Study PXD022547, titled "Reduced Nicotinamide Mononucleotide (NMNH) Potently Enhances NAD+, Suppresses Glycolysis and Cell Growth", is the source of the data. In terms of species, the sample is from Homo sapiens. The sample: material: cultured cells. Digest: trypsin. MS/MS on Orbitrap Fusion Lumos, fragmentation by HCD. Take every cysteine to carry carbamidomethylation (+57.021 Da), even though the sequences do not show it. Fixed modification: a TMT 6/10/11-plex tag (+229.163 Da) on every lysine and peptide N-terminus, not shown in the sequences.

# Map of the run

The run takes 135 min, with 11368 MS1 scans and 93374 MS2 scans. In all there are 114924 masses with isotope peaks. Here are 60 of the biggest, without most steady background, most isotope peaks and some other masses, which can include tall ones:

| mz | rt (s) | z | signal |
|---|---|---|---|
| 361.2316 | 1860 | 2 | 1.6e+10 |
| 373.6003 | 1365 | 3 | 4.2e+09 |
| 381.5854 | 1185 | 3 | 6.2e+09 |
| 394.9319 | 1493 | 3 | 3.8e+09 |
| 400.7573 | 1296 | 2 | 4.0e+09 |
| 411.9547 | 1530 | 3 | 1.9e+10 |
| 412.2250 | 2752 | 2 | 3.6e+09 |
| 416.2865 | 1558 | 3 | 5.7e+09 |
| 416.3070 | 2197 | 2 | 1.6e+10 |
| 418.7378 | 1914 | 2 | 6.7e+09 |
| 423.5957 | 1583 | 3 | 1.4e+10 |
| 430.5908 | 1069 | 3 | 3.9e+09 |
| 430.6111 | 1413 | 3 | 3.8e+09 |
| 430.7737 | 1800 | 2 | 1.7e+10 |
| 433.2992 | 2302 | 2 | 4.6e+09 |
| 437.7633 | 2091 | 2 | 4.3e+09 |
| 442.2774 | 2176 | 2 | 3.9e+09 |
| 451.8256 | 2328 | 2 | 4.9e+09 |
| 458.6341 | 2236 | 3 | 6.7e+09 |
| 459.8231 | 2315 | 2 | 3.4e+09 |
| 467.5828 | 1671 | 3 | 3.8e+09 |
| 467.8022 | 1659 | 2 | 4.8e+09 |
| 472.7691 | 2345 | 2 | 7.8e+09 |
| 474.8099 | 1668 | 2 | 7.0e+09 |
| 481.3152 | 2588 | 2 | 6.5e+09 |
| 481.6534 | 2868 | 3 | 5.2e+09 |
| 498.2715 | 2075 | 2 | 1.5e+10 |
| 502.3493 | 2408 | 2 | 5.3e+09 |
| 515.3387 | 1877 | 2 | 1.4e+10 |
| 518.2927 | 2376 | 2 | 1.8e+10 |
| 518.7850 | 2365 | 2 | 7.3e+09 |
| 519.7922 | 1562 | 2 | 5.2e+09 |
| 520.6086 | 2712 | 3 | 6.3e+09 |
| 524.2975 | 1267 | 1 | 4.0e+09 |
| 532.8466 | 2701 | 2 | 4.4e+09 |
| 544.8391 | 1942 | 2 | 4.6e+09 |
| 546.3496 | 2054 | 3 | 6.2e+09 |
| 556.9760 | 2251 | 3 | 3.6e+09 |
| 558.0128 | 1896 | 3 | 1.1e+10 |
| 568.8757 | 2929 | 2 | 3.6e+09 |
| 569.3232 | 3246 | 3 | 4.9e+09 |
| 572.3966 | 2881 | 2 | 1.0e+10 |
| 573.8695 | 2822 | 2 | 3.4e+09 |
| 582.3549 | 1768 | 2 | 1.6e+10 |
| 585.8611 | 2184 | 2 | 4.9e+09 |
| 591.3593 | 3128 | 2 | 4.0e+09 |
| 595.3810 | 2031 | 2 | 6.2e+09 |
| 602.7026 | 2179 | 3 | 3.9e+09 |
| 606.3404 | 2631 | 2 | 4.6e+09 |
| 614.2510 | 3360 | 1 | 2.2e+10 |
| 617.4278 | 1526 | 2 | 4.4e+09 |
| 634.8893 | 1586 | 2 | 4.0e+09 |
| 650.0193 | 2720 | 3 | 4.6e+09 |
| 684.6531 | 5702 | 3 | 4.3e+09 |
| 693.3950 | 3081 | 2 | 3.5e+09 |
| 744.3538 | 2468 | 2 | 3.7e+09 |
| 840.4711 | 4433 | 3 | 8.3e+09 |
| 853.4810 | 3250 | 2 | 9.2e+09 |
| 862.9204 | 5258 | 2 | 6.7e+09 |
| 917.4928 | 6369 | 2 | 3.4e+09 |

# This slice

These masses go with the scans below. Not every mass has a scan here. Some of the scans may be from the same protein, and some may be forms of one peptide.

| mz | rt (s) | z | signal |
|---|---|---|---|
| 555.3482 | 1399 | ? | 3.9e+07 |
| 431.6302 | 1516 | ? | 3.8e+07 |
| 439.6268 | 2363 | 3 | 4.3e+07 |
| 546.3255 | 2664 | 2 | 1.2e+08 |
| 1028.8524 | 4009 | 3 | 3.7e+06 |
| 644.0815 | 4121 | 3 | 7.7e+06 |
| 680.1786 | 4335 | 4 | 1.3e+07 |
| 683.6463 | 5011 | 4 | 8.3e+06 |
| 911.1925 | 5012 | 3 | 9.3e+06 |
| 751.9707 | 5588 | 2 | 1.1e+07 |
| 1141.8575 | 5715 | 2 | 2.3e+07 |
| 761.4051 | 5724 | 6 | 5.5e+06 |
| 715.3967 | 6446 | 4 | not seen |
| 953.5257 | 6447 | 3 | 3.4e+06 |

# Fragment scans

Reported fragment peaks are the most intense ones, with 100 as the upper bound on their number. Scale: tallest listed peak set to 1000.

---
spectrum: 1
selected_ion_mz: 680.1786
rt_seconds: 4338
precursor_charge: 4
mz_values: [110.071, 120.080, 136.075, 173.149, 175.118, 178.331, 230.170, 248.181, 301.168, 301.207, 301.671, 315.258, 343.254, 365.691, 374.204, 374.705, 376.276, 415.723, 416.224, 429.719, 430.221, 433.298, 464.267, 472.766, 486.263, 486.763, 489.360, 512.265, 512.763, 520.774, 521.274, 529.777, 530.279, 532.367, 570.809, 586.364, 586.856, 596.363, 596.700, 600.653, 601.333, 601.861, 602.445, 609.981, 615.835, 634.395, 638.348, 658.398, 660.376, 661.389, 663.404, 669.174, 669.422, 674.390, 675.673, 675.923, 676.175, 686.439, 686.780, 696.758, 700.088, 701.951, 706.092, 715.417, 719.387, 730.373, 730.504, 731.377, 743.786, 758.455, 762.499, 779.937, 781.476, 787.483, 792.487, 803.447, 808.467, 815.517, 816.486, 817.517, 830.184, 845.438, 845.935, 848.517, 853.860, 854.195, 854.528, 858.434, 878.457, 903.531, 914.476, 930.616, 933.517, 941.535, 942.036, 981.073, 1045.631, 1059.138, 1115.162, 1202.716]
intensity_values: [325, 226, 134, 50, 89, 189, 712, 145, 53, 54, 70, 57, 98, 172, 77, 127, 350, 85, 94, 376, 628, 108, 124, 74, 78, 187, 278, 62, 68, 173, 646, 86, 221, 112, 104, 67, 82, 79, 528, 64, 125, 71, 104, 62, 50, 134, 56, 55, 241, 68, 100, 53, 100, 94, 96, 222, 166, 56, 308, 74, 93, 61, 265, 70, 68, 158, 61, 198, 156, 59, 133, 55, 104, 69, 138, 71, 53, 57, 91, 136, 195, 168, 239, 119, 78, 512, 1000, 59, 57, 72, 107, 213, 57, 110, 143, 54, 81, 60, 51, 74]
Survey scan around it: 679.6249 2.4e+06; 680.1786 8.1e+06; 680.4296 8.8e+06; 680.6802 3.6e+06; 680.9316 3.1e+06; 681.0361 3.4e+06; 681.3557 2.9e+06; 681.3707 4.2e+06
Marked peaks: 376.276 -> y1 +K | 489.360 -> y2 +L | 602.445 -> y3 +I | 730.504 -> y4 +Q | 930.616 -> y6 +LS | 701.951 -> y8 2+ +KD | 815.517 -> y10 2+ +NI | 686.780 -> y12 3+ +KA | 792.487 -> y15 3+ +TTD | 343.254 -> b1 +L | 660.376 -> b4 +TTD | 1202.716 -> b7 +KAN | 601.861 -> b7 2+ | 658.398 -> b8 2+ +I | 596.700 -> b10 3+ +KD | 634.395 -> b11 3+ +L | 663.404 -> b12 3+ +S | 706.092 -> b13 3+ +Q | 743.786 -> b14 3+ +I | 781.476 -> b15 3+ +L | 315.258 -> a1 | 675.673 -> precursor-H2O 4+ | 675.923 -> precursor-NH3 4+ | 230.170 -> whole tag | 676.175 -> precursor-NH3 4+ M+1
Best hit: LTTDKANIKDLSQILK
Estimated confidence: high, 99%
Could also be: nothing close

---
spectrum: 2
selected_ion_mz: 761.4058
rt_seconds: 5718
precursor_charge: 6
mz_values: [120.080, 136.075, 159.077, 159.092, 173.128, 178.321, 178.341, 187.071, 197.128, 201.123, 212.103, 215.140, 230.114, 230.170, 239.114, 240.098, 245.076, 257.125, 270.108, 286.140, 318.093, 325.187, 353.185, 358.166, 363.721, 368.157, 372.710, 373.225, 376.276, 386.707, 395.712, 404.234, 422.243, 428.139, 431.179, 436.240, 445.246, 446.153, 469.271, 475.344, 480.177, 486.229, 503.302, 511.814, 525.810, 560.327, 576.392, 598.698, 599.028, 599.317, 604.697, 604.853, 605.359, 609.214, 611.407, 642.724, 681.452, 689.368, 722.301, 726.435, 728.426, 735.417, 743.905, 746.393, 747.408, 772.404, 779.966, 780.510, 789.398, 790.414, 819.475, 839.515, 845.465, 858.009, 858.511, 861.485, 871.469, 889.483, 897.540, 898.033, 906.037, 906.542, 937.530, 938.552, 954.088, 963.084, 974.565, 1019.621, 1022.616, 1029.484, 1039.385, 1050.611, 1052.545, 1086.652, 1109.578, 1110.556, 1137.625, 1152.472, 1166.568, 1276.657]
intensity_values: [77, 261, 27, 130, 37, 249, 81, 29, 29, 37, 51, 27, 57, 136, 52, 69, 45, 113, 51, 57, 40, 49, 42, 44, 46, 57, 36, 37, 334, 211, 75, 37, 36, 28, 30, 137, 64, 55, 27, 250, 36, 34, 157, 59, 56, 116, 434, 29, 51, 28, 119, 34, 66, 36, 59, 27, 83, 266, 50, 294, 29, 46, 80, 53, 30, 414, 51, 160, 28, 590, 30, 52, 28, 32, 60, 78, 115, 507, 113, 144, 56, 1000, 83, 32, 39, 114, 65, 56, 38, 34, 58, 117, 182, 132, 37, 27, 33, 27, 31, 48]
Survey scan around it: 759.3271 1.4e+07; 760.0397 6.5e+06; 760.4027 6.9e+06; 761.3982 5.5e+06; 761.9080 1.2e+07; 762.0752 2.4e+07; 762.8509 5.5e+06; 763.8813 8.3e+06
Marked peaks: 376.276 -> y1 +K | 475.344 -> y2 +V | 576.392 -> y3 +T | 1086.652 -> y7 | 779.966 -> y9 2+ +KD | 858.009 -> y11 2+ +GV | 906.542 -> y12 2+ +P | 604.697 -> y12 3+ | 963.084 -> y13 2+ +L | 1019.621 -> y14 2+ +L | 404.234 -> b2 +SS | 503.302 -> b3 +V | 560.327 -> b4 +G | 689.368 -> b5 +E | 790.414 -> b6 +T | 889.483 -> b7 +V | 1052.545 -> b8 +Y | 1109.578 -> b9 +G | 373.225 -> y4-NH3 2+ | 897.540 -> y12-H2O 2+ | 898.033 -> y12-NH3 2+ | 954.088 -> y13-H2O 2+ | 772.404 -> b6-H2O | 871.469 -> b7-H2O | 861.485 -> a7 | 159.077 -> internal-GE-CO | 173.128 -> internal-TV-CO | 187.071 -> internal-GE | 197.128 -> internal-IT-H2O | 201.123 -> internal-TV | 212.103 -> internal-PN | 215.140 -> internal-IT | 230.114 -> internal-TQ | 245.076 -> internal-DE | 257.125 -> internal-QQ | 286.140 -> internal-VGE | 318.093 -> internal-SDD | 325.187 -> internal-PNL | 431.179 -> internal-LSDD | 486.229 -> internal-TQQQ | 611.407 -> internal-PGVK | 726.435 -> internal-PGVKD | 136.075 -> Y immonium | 159.092 -> W immonium | 230.170 -> whole tag | 858.511 -> y11 2+ M+1
Best hit: SSVGETVYGGSDELSDDITQQQLLPGVKDPNLWTVK
Estimated confidence: high, 99%
Could also be: nothing close

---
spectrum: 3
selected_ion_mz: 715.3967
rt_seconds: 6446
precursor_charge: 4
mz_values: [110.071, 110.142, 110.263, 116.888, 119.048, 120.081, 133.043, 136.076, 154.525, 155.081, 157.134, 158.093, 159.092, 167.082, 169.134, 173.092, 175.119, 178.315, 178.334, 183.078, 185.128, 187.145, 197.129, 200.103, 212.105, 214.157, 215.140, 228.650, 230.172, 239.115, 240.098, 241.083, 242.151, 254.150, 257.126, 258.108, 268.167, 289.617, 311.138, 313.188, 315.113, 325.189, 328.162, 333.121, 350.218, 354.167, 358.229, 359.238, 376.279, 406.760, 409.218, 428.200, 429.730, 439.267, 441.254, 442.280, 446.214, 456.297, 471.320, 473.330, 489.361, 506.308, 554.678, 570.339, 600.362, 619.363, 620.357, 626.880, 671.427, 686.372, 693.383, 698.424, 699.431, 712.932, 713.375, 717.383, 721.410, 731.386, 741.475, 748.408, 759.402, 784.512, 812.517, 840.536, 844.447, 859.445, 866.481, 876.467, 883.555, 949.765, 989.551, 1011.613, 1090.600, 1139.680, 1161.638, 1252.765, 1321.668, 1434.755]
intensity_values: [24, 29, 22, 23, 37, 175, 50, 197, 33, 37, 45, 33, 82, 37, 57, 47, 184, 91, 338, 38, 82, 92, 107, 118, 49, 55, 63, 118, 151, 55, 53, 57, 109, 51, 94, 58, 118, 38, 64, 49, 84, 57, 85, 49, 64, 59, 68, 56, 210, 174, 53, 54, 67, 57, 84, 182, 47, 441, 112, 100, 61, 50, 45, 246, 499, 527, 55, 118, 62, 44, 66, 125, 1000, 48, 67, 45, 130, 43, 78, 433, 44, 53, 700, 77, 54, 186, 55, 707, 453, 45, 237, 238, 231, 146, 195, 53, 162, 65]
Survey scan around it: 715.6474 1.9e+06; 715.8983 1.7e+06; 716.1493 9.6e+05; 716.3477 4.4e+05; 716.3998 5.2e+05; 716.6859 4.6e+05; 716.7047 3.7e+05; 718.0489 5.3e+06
Marked peaks: 175.119 -> y1 +R | 456.297 -> y4 +PAI | 228.650 -> y4 2+ | 619.363 -> y5 +Y | 748.408 -> y6 +E | 876.467 -> y7 +Q | 989.551 -> y8 +L | 1090.600 -> y9 +T | 1161.638 -> y10 +A | 1321.668 -> y11 +C | 1434.755 -> y12 +L | 358.229 -> b1 +Q | 471.320 -> b2 +L | 600.362 -> b3 +E | 699.431 -> b4 +V | 812.517 -> b5 +L | 883.555 -> b6 +A | 1011.613 -> b7 +Q | 1139.680 -> b8 +Q | 1252.765 -> b9 +I | 158.093 -> y1-NH3 | 439.267 -> y4-NH3 | 731.386 -> y6-NH3 | 859.445 -> y7-NH3 | 429.730 -> y7-H2O 2+ | 759.402 -> y13-H2O 2+ | 187.145 -> internal-TL-CO | 197.129 -> internal-TL-H2O | 200.103 -> internal-AQ | 214.157 -> internal-QI-CO | 215.140 -> internal-TL | 242.151 -> internal-QI | 257.126 -> internal-QQ | 313.188 -> internal-LAQ | 441.254 -> internal-LAQQ | 446.214 -> internal-ATLC | 133.043 -> C(cam) immonium | 136.076 -> Y immonium | 230.172 -> whole tag
Best hit: QLEVLAQQIATLCATLQEYPAIR
Estimated confidence: high, 99%
Could also be: nothing close

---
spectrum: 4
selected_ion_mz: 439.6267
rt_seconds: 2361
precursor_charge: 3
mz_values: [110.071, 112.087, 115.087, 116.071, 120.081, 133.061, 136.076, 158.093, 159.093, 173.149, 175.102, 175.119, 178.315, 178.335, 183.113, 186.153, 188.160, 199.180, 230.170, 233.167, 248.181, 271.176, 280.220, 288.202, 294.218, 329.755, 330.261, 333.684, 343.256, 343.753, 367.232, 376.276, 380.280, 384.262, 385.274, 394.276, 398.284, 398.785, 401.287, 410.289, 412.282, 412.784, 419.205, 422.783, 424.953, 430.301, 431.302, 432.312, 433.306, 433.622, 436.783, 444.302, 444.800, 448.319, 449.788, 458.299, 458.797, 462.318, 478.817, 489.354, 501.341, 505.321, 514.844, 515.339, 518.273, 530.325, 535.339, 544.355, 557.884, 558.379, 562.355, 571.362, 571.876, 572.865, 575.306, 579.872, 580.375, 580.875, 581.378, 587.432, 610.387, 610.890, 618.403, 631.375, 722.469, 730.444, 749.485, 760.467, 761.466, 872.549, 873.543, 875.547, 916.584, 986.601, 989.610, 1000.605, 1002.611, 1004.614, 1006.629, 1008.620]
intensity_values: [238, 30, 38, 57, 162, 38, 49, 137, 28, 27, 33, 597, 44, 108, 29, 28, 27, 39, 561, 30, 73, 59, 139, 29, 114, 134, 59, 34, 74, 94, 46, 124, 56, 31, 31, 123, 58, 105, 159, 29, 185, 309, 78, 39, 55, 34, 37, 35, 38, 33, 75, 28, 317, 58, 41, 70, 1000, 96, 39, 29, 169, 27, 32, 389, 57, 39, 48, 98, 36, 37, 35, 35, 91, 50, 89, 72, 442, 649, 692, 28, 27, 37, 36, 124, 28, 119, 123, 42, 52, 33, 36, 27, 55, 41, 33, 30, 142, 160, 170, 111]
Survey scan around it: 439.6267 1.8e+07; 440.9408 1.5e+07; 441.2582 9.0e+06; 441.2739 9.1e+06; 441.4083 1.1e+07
Marked peaks: 175.119 -> y1 +R | 288.202 -> y2 +L | 401.287 -> y3 +L | 530.325 -> y4 +E | 631.375 -> y5 +T | 730.444 -> y6 +V | 587.432 -> b1 +K | 294.218 -> b1 2+ | 343.753 -> b2 2+ +V | 394.276 -> b3 2+ +T | 916.584 -> b4 +E | 458.797 -> b4 2+ | 515.339 -> b5 2+ +L | 571.876 -> b6 2+ +L | 158.093 -> y1-NH3 | 271.176 -> y2-NH3 | 384.262 -> y3-NH3 | 385.274 -> b3-H2O 2+ | 449.788 -> b4-H2O 2+ | 433.622 -> precursor-H2O 3+ | 112.087 -> R-NH3 immonium | 230.170 -> whole tag
Best hit: KVTELLR
Estimated confidence: high, 98%
Could also be: nothing close

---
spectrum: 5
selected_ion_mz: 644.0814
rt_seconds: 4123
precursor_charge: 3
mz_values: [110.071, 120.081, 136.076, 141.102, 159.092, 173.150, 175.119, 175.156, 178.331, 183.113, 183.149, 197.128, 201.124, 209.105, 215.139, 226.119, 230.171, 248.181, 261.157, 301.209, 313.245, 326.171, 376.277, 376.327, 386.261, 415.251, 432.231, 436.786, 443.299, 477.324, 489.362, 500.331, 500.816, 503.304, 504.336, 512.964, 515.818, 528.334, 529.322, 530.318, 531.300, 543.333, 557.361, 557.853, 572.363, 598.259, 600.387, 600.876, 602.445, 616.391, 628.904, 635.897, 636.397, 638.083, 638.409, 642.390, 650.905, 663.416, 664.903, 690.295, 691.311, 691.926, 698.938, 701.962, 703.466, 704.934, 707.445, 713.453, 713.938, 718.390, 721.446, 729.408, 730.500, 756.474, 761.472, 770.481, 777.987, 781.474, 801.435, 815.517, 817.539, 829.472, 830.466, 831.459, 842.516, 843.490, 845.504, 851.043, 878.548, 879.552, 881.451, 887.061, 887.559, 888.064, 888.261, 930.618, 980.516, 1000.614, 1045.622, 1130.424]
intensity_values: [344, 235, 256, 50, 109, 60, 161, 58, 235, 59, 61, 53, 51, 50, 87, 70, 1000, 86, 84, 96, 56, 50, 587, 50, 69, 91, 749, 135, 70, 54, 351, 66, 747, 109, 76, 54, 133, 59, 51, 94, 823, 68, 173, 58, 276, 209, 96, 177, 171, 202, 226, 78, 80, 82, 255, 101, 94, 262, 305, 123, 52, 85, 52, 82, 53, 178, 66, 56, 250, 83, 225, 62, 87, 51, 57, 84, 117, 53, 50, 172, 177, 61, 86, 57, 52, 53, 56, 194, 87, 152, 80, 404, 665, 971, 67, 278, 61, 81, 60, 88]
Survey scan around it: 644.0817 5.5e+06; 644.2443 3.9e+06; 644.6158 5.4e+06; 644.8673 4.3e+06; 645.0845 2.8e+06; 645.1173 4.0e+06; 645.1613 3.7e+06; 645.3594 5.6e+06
Against scan 1, the neutral mass is about 787.46 Da lighter. Recurring here: that scan's y1, y2, y3, y4, y6, y8 2+ and y10 2+. Shifted by that mass: scan 1's b7 to 415.251 (b2 here).
Marked peaks: 376.277 -> y1 +K | 489.362 -> y2 +L | 602.445 -> y3 +I | 730.500 -> y4 +Q | 817.539 -> y5 +S | 930.618 -> y6 +L | 701.962 -> y8 2+ +KD | 815.517 -> y10 2+ +NI | 301.209 -> b1 +A | 415.251 -> b2 +N | 528.334 -> b3 +I | 443.299 -> b4 2+ +K | 1000.614 -> b5 +D | 500.816 -> b5 2+ | 557.361 -> b6 2+ +L | 600.876 -> b7 2+ +S | 664.903 -> b8 2+ +Q | 721.446 -> b9 2+ +I | 777.987 -> b10 2+ +L | 638.083 -> precursor-H2O 3+ | 638.409 -> precursor-NH3 3+ | 230.171 -> whole tag
Best hit: ANIKDLSQILK
Estimated confidence: high, 99%
Could also be: nothing close

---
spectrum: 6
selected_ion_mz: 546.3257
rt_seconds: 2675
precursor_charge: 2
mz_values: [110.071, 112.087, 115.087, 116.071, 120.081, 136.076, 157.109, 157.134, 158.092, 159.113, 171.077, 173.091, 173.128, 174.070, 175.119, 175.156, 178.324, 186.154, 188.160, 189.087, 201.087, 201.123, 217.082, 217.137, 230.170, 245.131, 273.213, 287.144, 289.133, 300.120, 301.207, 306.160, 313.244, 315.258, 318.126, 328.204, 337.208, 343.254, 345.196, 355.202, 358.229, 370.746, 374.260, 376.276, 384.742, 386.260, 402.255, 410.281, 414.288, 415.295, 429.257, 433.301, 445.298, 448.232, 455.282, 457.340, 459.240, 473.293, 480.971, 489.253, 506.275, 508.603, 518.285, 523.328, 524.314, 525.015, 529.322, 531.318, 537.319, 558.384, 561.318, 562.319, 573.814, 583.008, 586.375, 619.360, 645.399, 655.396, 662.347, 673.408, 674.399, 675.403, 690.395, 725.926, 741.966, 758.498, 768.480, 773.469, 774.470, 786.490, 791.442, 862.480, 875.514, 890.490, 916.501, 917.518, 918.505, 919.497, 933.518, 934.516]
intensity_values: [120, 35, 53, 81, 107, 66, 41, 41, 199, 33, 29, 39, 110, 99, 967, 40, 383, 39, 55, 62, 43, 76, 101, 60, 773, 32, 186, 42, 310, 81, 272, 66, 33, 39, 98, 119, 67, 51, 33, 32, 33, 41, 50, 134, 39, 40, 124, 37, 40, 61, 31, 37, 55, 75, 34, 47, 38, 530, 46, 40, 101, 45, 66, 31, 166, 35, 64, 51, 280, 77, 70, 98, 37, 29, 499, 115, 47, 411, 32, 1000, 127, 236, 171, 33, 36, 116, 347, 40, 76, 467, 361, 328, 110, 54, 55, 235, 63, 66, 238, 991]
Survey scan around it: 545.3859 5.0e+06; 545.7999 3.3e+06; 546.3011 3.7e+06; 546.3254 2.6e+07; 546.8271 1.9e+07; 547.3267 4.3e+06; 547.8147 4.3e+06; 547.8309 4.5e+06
Marked peaks: 175.119 -> y1 +R | 306.160 -> y2 +M | 506.275 -> y4 +SL | 619.360 -> y5 +I | 690.395 -> y6 +A | 791.442 -> y7 +T | 301.207 -> b1 +A | 402.255 -> b2 +T | 473.293 -> b3 +A | 586.375 -> b4 +I | 673.408 -> b5 +S | 786.490 -> b6 +L | 157.109 -> y1-H2O | 158.092 -> y1-NH3 | 289.133 -> y2-NH3 | 489.253 -> y4-NH3 | 245.131 -> y4-NH3 2+ | 455.282 -> b3-H2O | 655.396 -> b5-H2O | 768.480 -> b6-H2O | 273.213 -> a1 | 374.260 -> a2 | 445.298 -> a3 | 558.384 -> a4 | 758.498 -> a6 | 537.319 -> precursor-H2O 2+ | 173.091 -> internal-TA | 173.128 -> internal-IS-CO | 201.123 -> internal-IS | 112.087 -> R-NH3 immonium | 230.170 -> whole tag
Best hit: ATAISLMR
Estimated confidence: high, 99%
Could also be: nothing close

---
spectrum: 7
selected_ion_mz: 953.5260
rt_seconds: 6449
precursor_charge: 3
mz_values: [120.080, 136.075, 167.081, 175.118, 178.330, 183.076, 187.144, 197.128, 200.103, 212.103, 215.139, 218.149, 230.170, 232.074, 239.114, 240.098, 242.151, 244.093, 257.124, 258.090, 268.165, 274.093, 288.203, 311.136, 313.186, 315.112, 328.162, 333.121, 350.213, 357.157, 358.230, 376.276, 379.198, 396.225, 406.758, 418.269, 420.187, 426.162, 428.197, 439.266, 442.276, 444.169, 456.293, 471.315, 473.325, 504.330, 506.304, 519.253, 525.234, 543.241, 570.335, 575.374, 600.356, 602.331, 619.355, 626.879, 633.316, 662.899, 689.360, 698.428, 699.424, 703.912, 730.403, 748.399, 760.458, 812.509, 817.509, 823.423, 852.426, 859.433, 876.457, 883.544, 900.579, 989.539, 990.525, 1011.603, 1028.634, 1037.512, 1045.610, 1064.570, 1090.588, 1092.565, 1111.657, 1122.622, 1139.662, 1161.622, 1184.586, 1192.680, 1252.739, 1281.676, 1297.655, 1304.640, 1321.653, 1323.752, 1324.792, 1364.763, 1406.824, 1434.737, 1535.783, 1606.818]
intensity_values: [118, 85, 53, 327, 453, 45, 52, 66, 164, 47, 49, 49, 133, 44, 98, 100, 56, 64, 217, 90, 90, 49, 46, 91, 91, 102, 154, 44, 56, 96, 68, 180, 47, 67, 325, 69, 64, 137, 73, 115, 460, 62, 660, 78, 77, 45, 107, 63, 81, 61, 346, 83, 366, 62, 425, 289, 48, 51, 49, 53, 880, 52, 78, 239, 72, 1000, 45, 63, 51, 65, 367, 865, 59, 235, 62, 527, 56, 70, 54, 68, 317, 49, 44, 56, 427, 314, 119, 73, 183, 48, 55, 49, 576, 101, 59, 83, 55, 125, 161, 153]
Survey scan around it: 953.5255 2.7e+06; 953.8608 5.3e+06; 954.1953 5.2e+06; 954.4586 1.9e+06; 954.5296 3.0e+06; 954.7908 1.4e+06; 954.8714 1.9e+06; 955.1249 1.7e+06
Same neutral mass as scan 3, in a different charge state and at about the same time. The peaks in common include scan 3's y5, y6, y7, y8, y9, y10, y11 and y12.
Marked peaks: 175.118 -> y1 +R | 288.203 -> y2 +I | 456.293 -> y4 +PA | 619.355 -> y5 +Y | 748.399 -> y6 +E | 876.457 -> y7 +Q | 989.539 -> y8 +L | 1090.588 -> y9 +T | 1161.622 -> y10 +A | 1321.653 -> y11 +C | 1434.737 -> y12 +L | 1535.783 -> y13 +T | 1606.818 -> y14 +A | 358.230 -> b1 +Q | 471.315 -> b2 +L | 600.356 -> b3 +E | 699.424 -> b4 +V | 812.509 -> b5 +L | 883.544 -> b6 +A | 1011.603 -> b7 +Q | 1139.662 -> b8 +Q | 1252.739 -> b9 +I | 439.266 -> y4-NH3 | 602.331 -> y5-NH3 | 859.433 -> y7-NH3 | 1304.640 -> y11-NH3 | 1406.824 -> b11-H2O | 187.144 -> internal-TL-CO | 197.128 -> internal-TL-H2O | 200.103 -> internal-AQ | 215.139 -> internal-TL | 232.074 -> internal-CA | 242.151 -> internal-QI | 257.124 -> internal-QQ | 313.186 -> internal-LAQ | 315.112 -> internal-CAT-H2O | 328.162 -> internal-AQQ | 333.121 -> internal-CAT | 136.075 -> Y immonium | 230.170 -> whole tag
Best hit: QLEVLAQQIATLCATLQEYPAIR
Estimated confidence: high, 99%
Could also be: nothing close

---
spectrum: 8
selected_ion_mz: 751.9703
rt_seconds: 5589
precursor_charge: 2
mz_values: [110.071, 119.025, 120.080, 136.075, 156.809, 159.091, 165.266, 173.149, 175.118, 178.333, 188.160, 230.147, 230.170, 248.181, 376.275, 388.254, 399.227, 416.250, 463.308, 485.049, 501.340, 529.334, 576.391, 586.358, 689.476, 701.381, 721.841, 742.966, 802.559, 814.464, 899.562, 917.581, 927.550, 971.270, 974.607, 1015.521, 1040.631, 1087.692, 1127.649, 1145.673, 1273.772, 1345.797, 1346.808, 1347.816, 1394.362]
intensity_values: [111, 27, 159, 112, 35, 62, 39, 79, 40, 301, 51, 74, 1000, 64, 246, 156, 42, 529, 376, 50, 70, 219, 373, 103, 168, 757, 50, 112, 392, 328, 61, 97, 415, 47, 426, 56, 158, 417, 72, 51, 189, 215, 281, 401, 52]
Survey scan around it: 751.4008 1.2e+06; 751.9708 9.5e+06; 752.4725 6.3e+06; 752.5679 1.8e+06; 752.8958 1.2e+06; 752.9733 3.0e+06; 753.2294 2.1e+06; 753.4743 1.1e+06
Marked peaks: 376.275 -> y1 +K | 463.308 -> y2 +S | 576.391 -> y3 +L | 689.476 -> y4 +I | 802.559 -> y5 +L | 917.581 -> y6 +D | 974.607 -> y7 +G | 1087.692 -> y8 +L | 416.250 -> b1 +W | 529.334 -> b2 +L | 586.358 -> b3 +G | 701.381 -> b4 +D | 814.464 -> b5 +L | 927.550 -> b6 +I | 1040.631 -> b7 +L | 388.254 -> a1 | 501.340 -> a2 | 742.966 -> precursor-H2O 2+ | 159.091 -> W immonium | 230.170 -> whole tag
Best hit: WLGDLILSK
Estimated confidence: high, 99%
Could also be: nothing close

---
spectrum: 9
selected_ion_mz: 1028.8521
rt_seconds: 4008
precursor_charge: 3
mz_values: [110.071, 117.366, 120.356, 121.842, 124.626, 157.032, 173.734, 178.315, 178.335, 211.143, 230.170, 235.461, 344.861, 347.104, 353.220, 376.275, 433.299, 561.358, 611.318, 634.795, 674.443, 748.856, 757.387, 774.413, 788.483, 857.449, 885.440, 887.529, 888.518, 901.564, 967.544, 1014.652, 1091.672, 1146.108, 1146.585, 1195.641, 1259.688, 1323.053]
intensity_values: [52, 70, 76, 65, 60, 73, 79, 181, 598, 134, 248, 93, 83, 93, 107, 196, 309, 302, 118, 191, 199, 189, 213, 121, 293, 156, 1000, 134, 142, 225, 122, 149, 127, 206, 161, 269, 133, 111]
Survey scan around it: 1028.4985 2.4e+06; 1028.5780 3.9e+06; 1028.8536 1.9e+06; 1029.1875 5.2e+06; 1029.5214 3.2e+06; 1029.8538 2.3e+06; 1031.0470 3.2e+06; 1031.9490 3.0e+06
Marked peaks: 376.275 -> y1 +K | 433.299 -> y2 +G | 561.358 -> y3 +Q | 674.443 -> y4 +L | 788.483 -> y5 +N | 901.564 -> y6 +I | 1014.652 -> y7 +L | 757.387 -> b4 | 885.440 -> b5 +Q | 634.795 -> b9 2+ | 748.856 -> b11 2+ +VE | 857.449 -> a5 | 347.104 -> internal-CEG | 110.071 -> H immonium | 230.170 -> whole tag
Best hit: EHNFQPGDNVEVCEGELINLQGK
Estimated confidence: high, 99%
Could also be: nothing close

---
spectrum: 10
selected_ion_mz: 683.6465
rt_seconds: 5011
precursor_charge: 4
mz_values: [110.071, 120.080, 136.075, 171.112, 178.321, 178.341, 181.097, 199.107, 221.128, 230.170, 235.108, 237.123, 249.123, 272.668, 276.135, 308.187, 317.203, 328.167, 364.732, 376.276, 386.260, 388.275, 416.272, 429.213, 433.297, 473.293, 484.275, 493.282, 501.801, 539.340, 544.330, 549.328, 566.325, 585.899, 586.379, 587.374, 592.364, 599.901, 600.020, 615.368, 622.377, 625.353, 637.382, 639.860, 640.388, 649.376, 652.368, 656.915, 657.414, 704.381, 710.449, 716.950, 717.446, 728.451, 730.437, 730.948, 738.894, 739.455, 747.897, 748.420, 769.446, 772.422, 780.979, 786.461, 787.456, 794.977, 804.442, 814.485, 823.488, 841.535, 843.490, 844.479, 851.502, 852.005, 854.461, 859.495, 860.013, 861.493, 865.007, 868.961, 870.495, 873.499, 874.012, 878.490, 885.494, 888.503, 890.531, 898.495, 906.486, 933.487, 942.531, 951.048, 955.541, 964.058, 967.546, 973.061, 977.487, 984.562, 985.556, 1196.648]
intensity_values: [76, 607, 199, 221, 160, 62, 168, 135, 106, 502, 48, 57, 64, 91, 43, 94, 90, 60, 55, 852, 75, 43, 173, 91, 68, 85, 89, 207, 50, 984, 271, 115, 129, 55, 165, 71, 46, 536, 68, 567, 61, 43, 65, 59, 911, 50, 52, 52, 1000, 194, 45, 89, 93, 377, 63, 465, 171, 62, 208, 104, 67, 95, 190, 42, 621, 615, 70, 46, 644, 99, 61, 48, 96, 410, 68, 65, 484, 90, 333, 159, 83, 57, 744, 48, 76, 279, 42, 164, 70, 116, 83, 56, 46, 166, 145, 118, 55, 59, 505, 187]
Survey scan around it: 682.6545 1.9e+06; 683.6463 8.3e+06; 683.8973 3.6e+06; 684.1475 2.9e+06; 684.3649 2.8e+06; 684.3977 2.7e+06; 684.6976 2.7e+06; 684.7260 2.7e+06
Marked peaks: 376.276 -> y1 +K | 539.340 -> y2 +Y | 640.388 -> y3 +T | 787.456 -> y4 +F | 888.503 -> y5 +T | 985.556 -> y6 +P | 493.282 -> y6 2+ | 317.203 -> b1 +S | 416.272 -> b2 +V | 544.330 -> b3 +Q | 615.368 -> b4 +A | 728.451 -> b5 +L | 841.535 -> b6 +I | 599.901 -> b7 2+ +K | 657.414 -> b8 2+ +D | 730.948 -> b9 2+ +F | 794.977 -> b10 2+ +Q | 823.488 -> b11 2+ +G | 874.012 -> b12 2+ +T | 973.061 -> b14 2+ +PT | 622.377 -> y3-H2O | 769.446 -> y4-H2O | 870.495 -> y5-H2O | 967.546 -> y6-H2O | 484.275 -> y6-H2O 2+ | 786.461 -> b10-NH3 2+ | 814.485 -> b11-H2O 2+ | 865.007 -> b12-H2O 2+ | 964.058 -> b14-H2O 2+ | 388.275 -> a2 | 587.374 -> a4 | 171.112 -> internal-TP-CO | 181.097 -> internal-TP-H2O | 199.107 -> internal-TP | 221.128 -> internal-TF-CO | 249.123 -> internal-TF | 276.135 -> internal-FQ | 473.293 -> internal-KD | 586.379 -> internal-IKD | 748.420 -> internal-KDFQ | 120.080 -> F immonium | 136.075 -> Y immonium | 230.170 -> whole tag
Best hit: SVQALIKDFQGTPTFTYK
Estimated confidence: high, 99%
Could also be: nothing close

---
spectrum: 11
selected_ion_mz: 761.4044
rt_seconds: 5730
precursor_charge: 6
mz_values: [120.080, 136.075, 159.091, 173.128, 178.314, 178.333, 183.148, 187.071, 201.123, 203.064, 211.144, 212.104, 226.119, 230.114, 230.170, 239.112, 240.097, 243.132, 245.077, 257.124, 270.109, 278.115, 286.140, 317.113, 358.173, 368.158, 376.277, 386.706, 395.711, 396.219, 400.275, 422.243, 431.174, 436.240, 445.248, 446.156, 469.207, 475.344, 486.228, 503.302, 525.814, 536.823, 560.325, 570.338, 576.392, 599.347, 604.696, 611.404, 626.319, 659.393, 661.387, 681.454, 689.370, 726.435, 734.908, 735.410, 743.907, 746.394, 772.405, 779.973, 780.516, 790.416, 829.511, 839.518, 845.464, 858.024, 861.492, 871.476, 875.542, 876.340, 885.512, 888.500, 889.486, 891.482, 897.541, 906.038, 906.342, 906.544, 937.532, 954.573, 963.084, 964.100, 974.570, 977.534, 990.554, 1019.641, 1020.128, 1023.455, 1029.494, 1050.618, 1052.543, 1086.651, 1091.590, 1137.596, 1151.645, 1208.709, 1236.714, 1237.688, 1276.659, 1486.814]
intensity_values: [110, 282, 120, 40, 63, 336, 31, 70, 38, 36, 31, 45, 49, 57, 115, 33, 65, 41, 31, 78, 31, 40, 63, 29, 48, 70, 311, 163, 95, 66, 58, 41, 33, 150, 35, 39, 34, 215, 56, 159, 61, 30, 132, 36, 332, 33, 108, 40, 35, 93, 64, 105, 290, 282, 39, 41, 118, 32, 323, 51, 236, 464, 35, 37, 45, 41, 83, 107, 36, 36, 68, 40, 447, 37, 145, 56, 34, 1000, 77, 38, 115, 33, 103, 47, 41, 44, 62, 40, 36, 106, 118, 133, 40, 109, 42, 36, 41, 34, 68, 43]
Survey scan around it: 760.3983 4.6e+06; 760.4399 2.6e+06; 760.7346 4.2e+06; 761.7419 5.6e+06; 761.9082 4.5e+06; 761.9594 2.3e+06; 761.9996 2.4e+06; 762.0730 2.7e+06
The same precursor as scan 2 and at about the same time. The peaks in common include scan 2's y3, y7, y9 2+, y11 2+, y12 2+, y12 3+, y13 2+ and y14 2+.
Marked peaks: 376.277 -> y1 +K | 475.344 -> y2 +V | 576.392 -> y3 +T | 1086.651 -> y7 | 779.973 -> y9 2+ +KD | 829.511 -> y10 2+ +V | 858.024 -> y11 2+ +G | 906.544 -> y12 2+ +P | 604.696 -> y12 3+ | 963.084 -> y13 2+ +L | 1019.641 -> y14 2+ +L | 503.302 -> b3 +SSV | 560.325 -> b4 +G | 689.370 -> b5 +E | 790.416 -> b6 +T | 889.486 -> b7 +V | 1052.543 -> b8 +Y | 897.541 -> y12-H2O 2+ | 954.573 -> y13-NH3 2+ | 772.405 -> b6-H2O | 871.476 -> b7-H2O | 861.492 -> a7 | 173.128 -> internal-TV-CO | 183.148 -> internal-LP-CO | 187.071 -> internal-GE | 201.123 -> internal-TV | 211.144 -> internal-LP | 212.104 -> internal-PN | 230.114 -> internal-TQ | 243.132 -> internal-EL | 245.077 -> internal-DE | 257.124 -> internal-QQ | 278.115 -> internal-YGG | 286.140 -> internal-VGE | 358.173 -> internal-TQQ | 486.228 -> internal-TQQQ | 726.435 -> internal-PGVKD | 136.075 -> Y immonium | 159.091 -> W immonium | 230.170 -> whole tag
Best hit: SSVGETVYGGSDELSDDITQQQLLPGVKDPNLWTVK
Estimated confidence: fairly high, 90%
Could also be: nothing close

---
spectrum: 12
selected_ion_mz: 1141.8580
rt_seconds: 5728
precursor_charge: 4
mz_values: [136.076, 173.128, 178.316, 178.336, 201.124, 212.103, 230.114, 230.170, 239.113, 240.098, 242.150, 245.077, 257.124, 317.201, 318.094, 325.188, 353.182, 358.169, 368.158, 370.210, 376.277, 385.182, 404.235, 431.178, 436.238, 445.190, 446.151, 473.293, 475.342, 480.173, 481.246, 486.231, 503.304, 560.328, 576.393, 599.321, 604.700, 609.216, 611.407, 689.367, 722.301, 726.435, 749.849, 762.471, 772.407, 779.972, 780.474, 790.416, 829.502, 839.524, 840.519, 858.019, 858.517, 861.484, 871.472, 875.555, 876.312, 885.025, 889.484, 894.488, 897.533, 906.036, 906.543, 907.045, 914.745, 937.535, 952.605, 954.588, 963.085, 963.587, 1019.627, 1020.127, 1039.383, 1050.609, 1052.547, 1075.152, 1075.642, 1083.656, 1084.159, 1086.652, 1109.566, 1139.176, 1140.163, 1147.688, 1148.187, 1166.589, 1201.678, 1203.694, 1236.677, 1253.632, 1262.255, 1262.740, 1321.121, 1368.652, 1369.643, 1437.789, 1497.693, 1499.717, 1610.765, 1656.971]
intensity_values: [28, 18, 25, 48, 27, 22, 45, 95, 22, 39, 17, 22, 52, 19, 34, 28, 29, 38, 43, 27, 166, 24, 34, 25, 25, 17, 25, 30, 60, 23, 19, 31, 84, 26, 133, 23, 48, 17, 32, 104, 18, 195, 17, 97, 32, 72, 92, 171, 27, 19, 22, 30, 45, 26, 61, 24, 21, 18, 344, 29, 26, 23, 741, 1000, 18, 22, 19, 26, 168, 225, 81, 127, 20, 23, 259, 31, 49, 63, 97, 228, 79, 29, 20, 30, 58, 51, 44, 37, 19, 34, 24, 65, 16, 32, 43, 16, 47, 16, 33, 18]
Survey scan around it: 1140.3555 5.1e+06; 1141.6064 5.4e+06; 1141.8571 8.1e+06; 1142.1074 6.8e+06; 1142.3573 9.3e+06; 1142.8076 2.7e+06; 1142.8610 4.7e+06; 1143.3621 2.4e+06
Marked peaks: 376.277 -> y1 +K | 475.342 -> y2 +V | 576.393 -> y3 +T | 762.471 -> y4 +W | 875.555 -> y5 +L | 1086.652 -> y7 +PN | 1201.678 -> y8 +D | 779.972 -> y9 2+ +K | 829.502 -> y10 2+ +V | 858.019 -> y11 2+ +G | 906.543 -> y12 2+ +P | 604.700 -> y12 3+ | 963.085 -> y13 2+ +L | 1019.627 -> y14 2+ +L | 1083.656 -> y15 2+ +Q | 1147.688 -> y16 2+ +Q | 317.201 -> b1 +S | 404.235 -> b2 +S | 503.304 -> b3 +V | 560.328 -> b4 +G | 689.367 -> b5 +E | 790.416 -> b6 +T | 889.484 -> b7 +V | 1052.547 -> b8 +Y | 1109.566 -> b9 +G | 1166.589 -> b10 +G | 1253.632 -> b11 +S | 1368.652 -> b12 +D | 1497.693 -> b13 +E | 1610.765 -> b14 +L | 897.533 -> y12-H2O 2+ | 1075.152 -> y15-NH3 2+ | 1139.176 -> y16-NH3 2+ | 772.407 -> b6-H2O | 871.472 -> b7-H2O | 861.484 -> a7 | 173.128 -> internal-TV-CO | 201.124 -> internal-TV | 212.103 -> internal-PN | 230.114 -> internal-TQ | 242.150 -> internal-QL | 245.077 -> internal-DE | 257.124 -> internal-QQ | 318.094 -> internal-SDD | 325.188 -> internal-PNL | 370.210 -> internal-QQL | 385.182 -> internal-QQQ | 431.178 -> internal-LSDD | 445.190 -> internal-SDEL | 473.293 -> internal-KD | 486.231 -> internal-TQQQ | 611.407 -> internal-PGVK | 726.435 -> internal-PGVKD | 136.076 -> Y immonium | 230.170 -> whole tag | 780.474 -> y9 2+ M+1 | 858.517 -> y11 2+ M+1 | 907.045 -> y12 2+ M+1 | 963.587 -> y13 2+ M+1 | 1020.127 -> y14 2+ M+1 | 1084.159 -> y15 2+ M+1 | 1148.187 -> y16 2+ M+1
Best hit: SSVGETVYGGSDELSDDITQQQLLPGVKDPNLWTVK with an M+1 precursor
Estimated confidence: high, 98%
Could also be: nothing close

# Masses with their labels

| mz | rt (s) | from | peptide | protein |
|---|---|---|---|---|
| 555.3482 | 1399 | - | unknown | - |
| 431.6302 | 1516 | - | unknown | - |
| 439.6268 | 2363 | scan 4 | KVTELLR | STXBP2 |
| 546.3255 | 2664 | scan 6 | ATAISLMR | SUPT5H |
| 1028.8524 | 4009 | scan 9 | EHNFQPGDNVEVCEGELINLQGK | SUPT5H |
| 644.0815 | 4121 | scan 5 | ANIKDLSQILK | STXBP2 |
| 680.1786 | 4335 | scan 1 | LTTDKANIKDLSQILK | STXBP2 |
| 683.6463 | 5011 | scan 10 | SVQALIKDFQGTPTFTYK | STXBP2 |
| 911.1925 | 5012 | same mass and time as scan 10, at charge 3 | SVQALIKDFQGTPTFTYK | STXBP2 |
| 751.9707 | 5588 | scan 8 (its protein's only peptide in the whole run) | WLGDLILSK | EED (rests on one peptide) |
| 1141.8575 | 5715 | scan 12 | SSVGETVYGGSDELSDDITQQQLLPGVKDPNLWTVK with an M+1 precursor | SUPT5H |
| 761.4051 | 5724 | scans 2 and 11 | SSVGETVYGGSDELSDDITQQQLLPGVKDPNLWTVK | SUPT5H |
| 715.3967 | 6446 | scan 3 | QLEVLAQQIATLCATLQEYPAIR | STXBP2 |
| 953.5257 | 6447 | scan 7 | QLEVLAQQIATLCATLQEYPAIR | STXBP2 |

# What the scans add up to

- Scans 1, 3, 4, 5, 7 and 10: 5 peptides of Syntaxin-binding protein 2 (STXBP2, Q15833). These scans cover residues 83-100, 168-190, 302-308 and 316-331 of its 593 residues.
- Scans 2, 6, 9, 11 and 12: 3 peptides of Transcription elongation factor SPT5 (SUPT5H, O00267). These scans cover residues 148-183, 191-198 and 417-439 of its 1087 residues.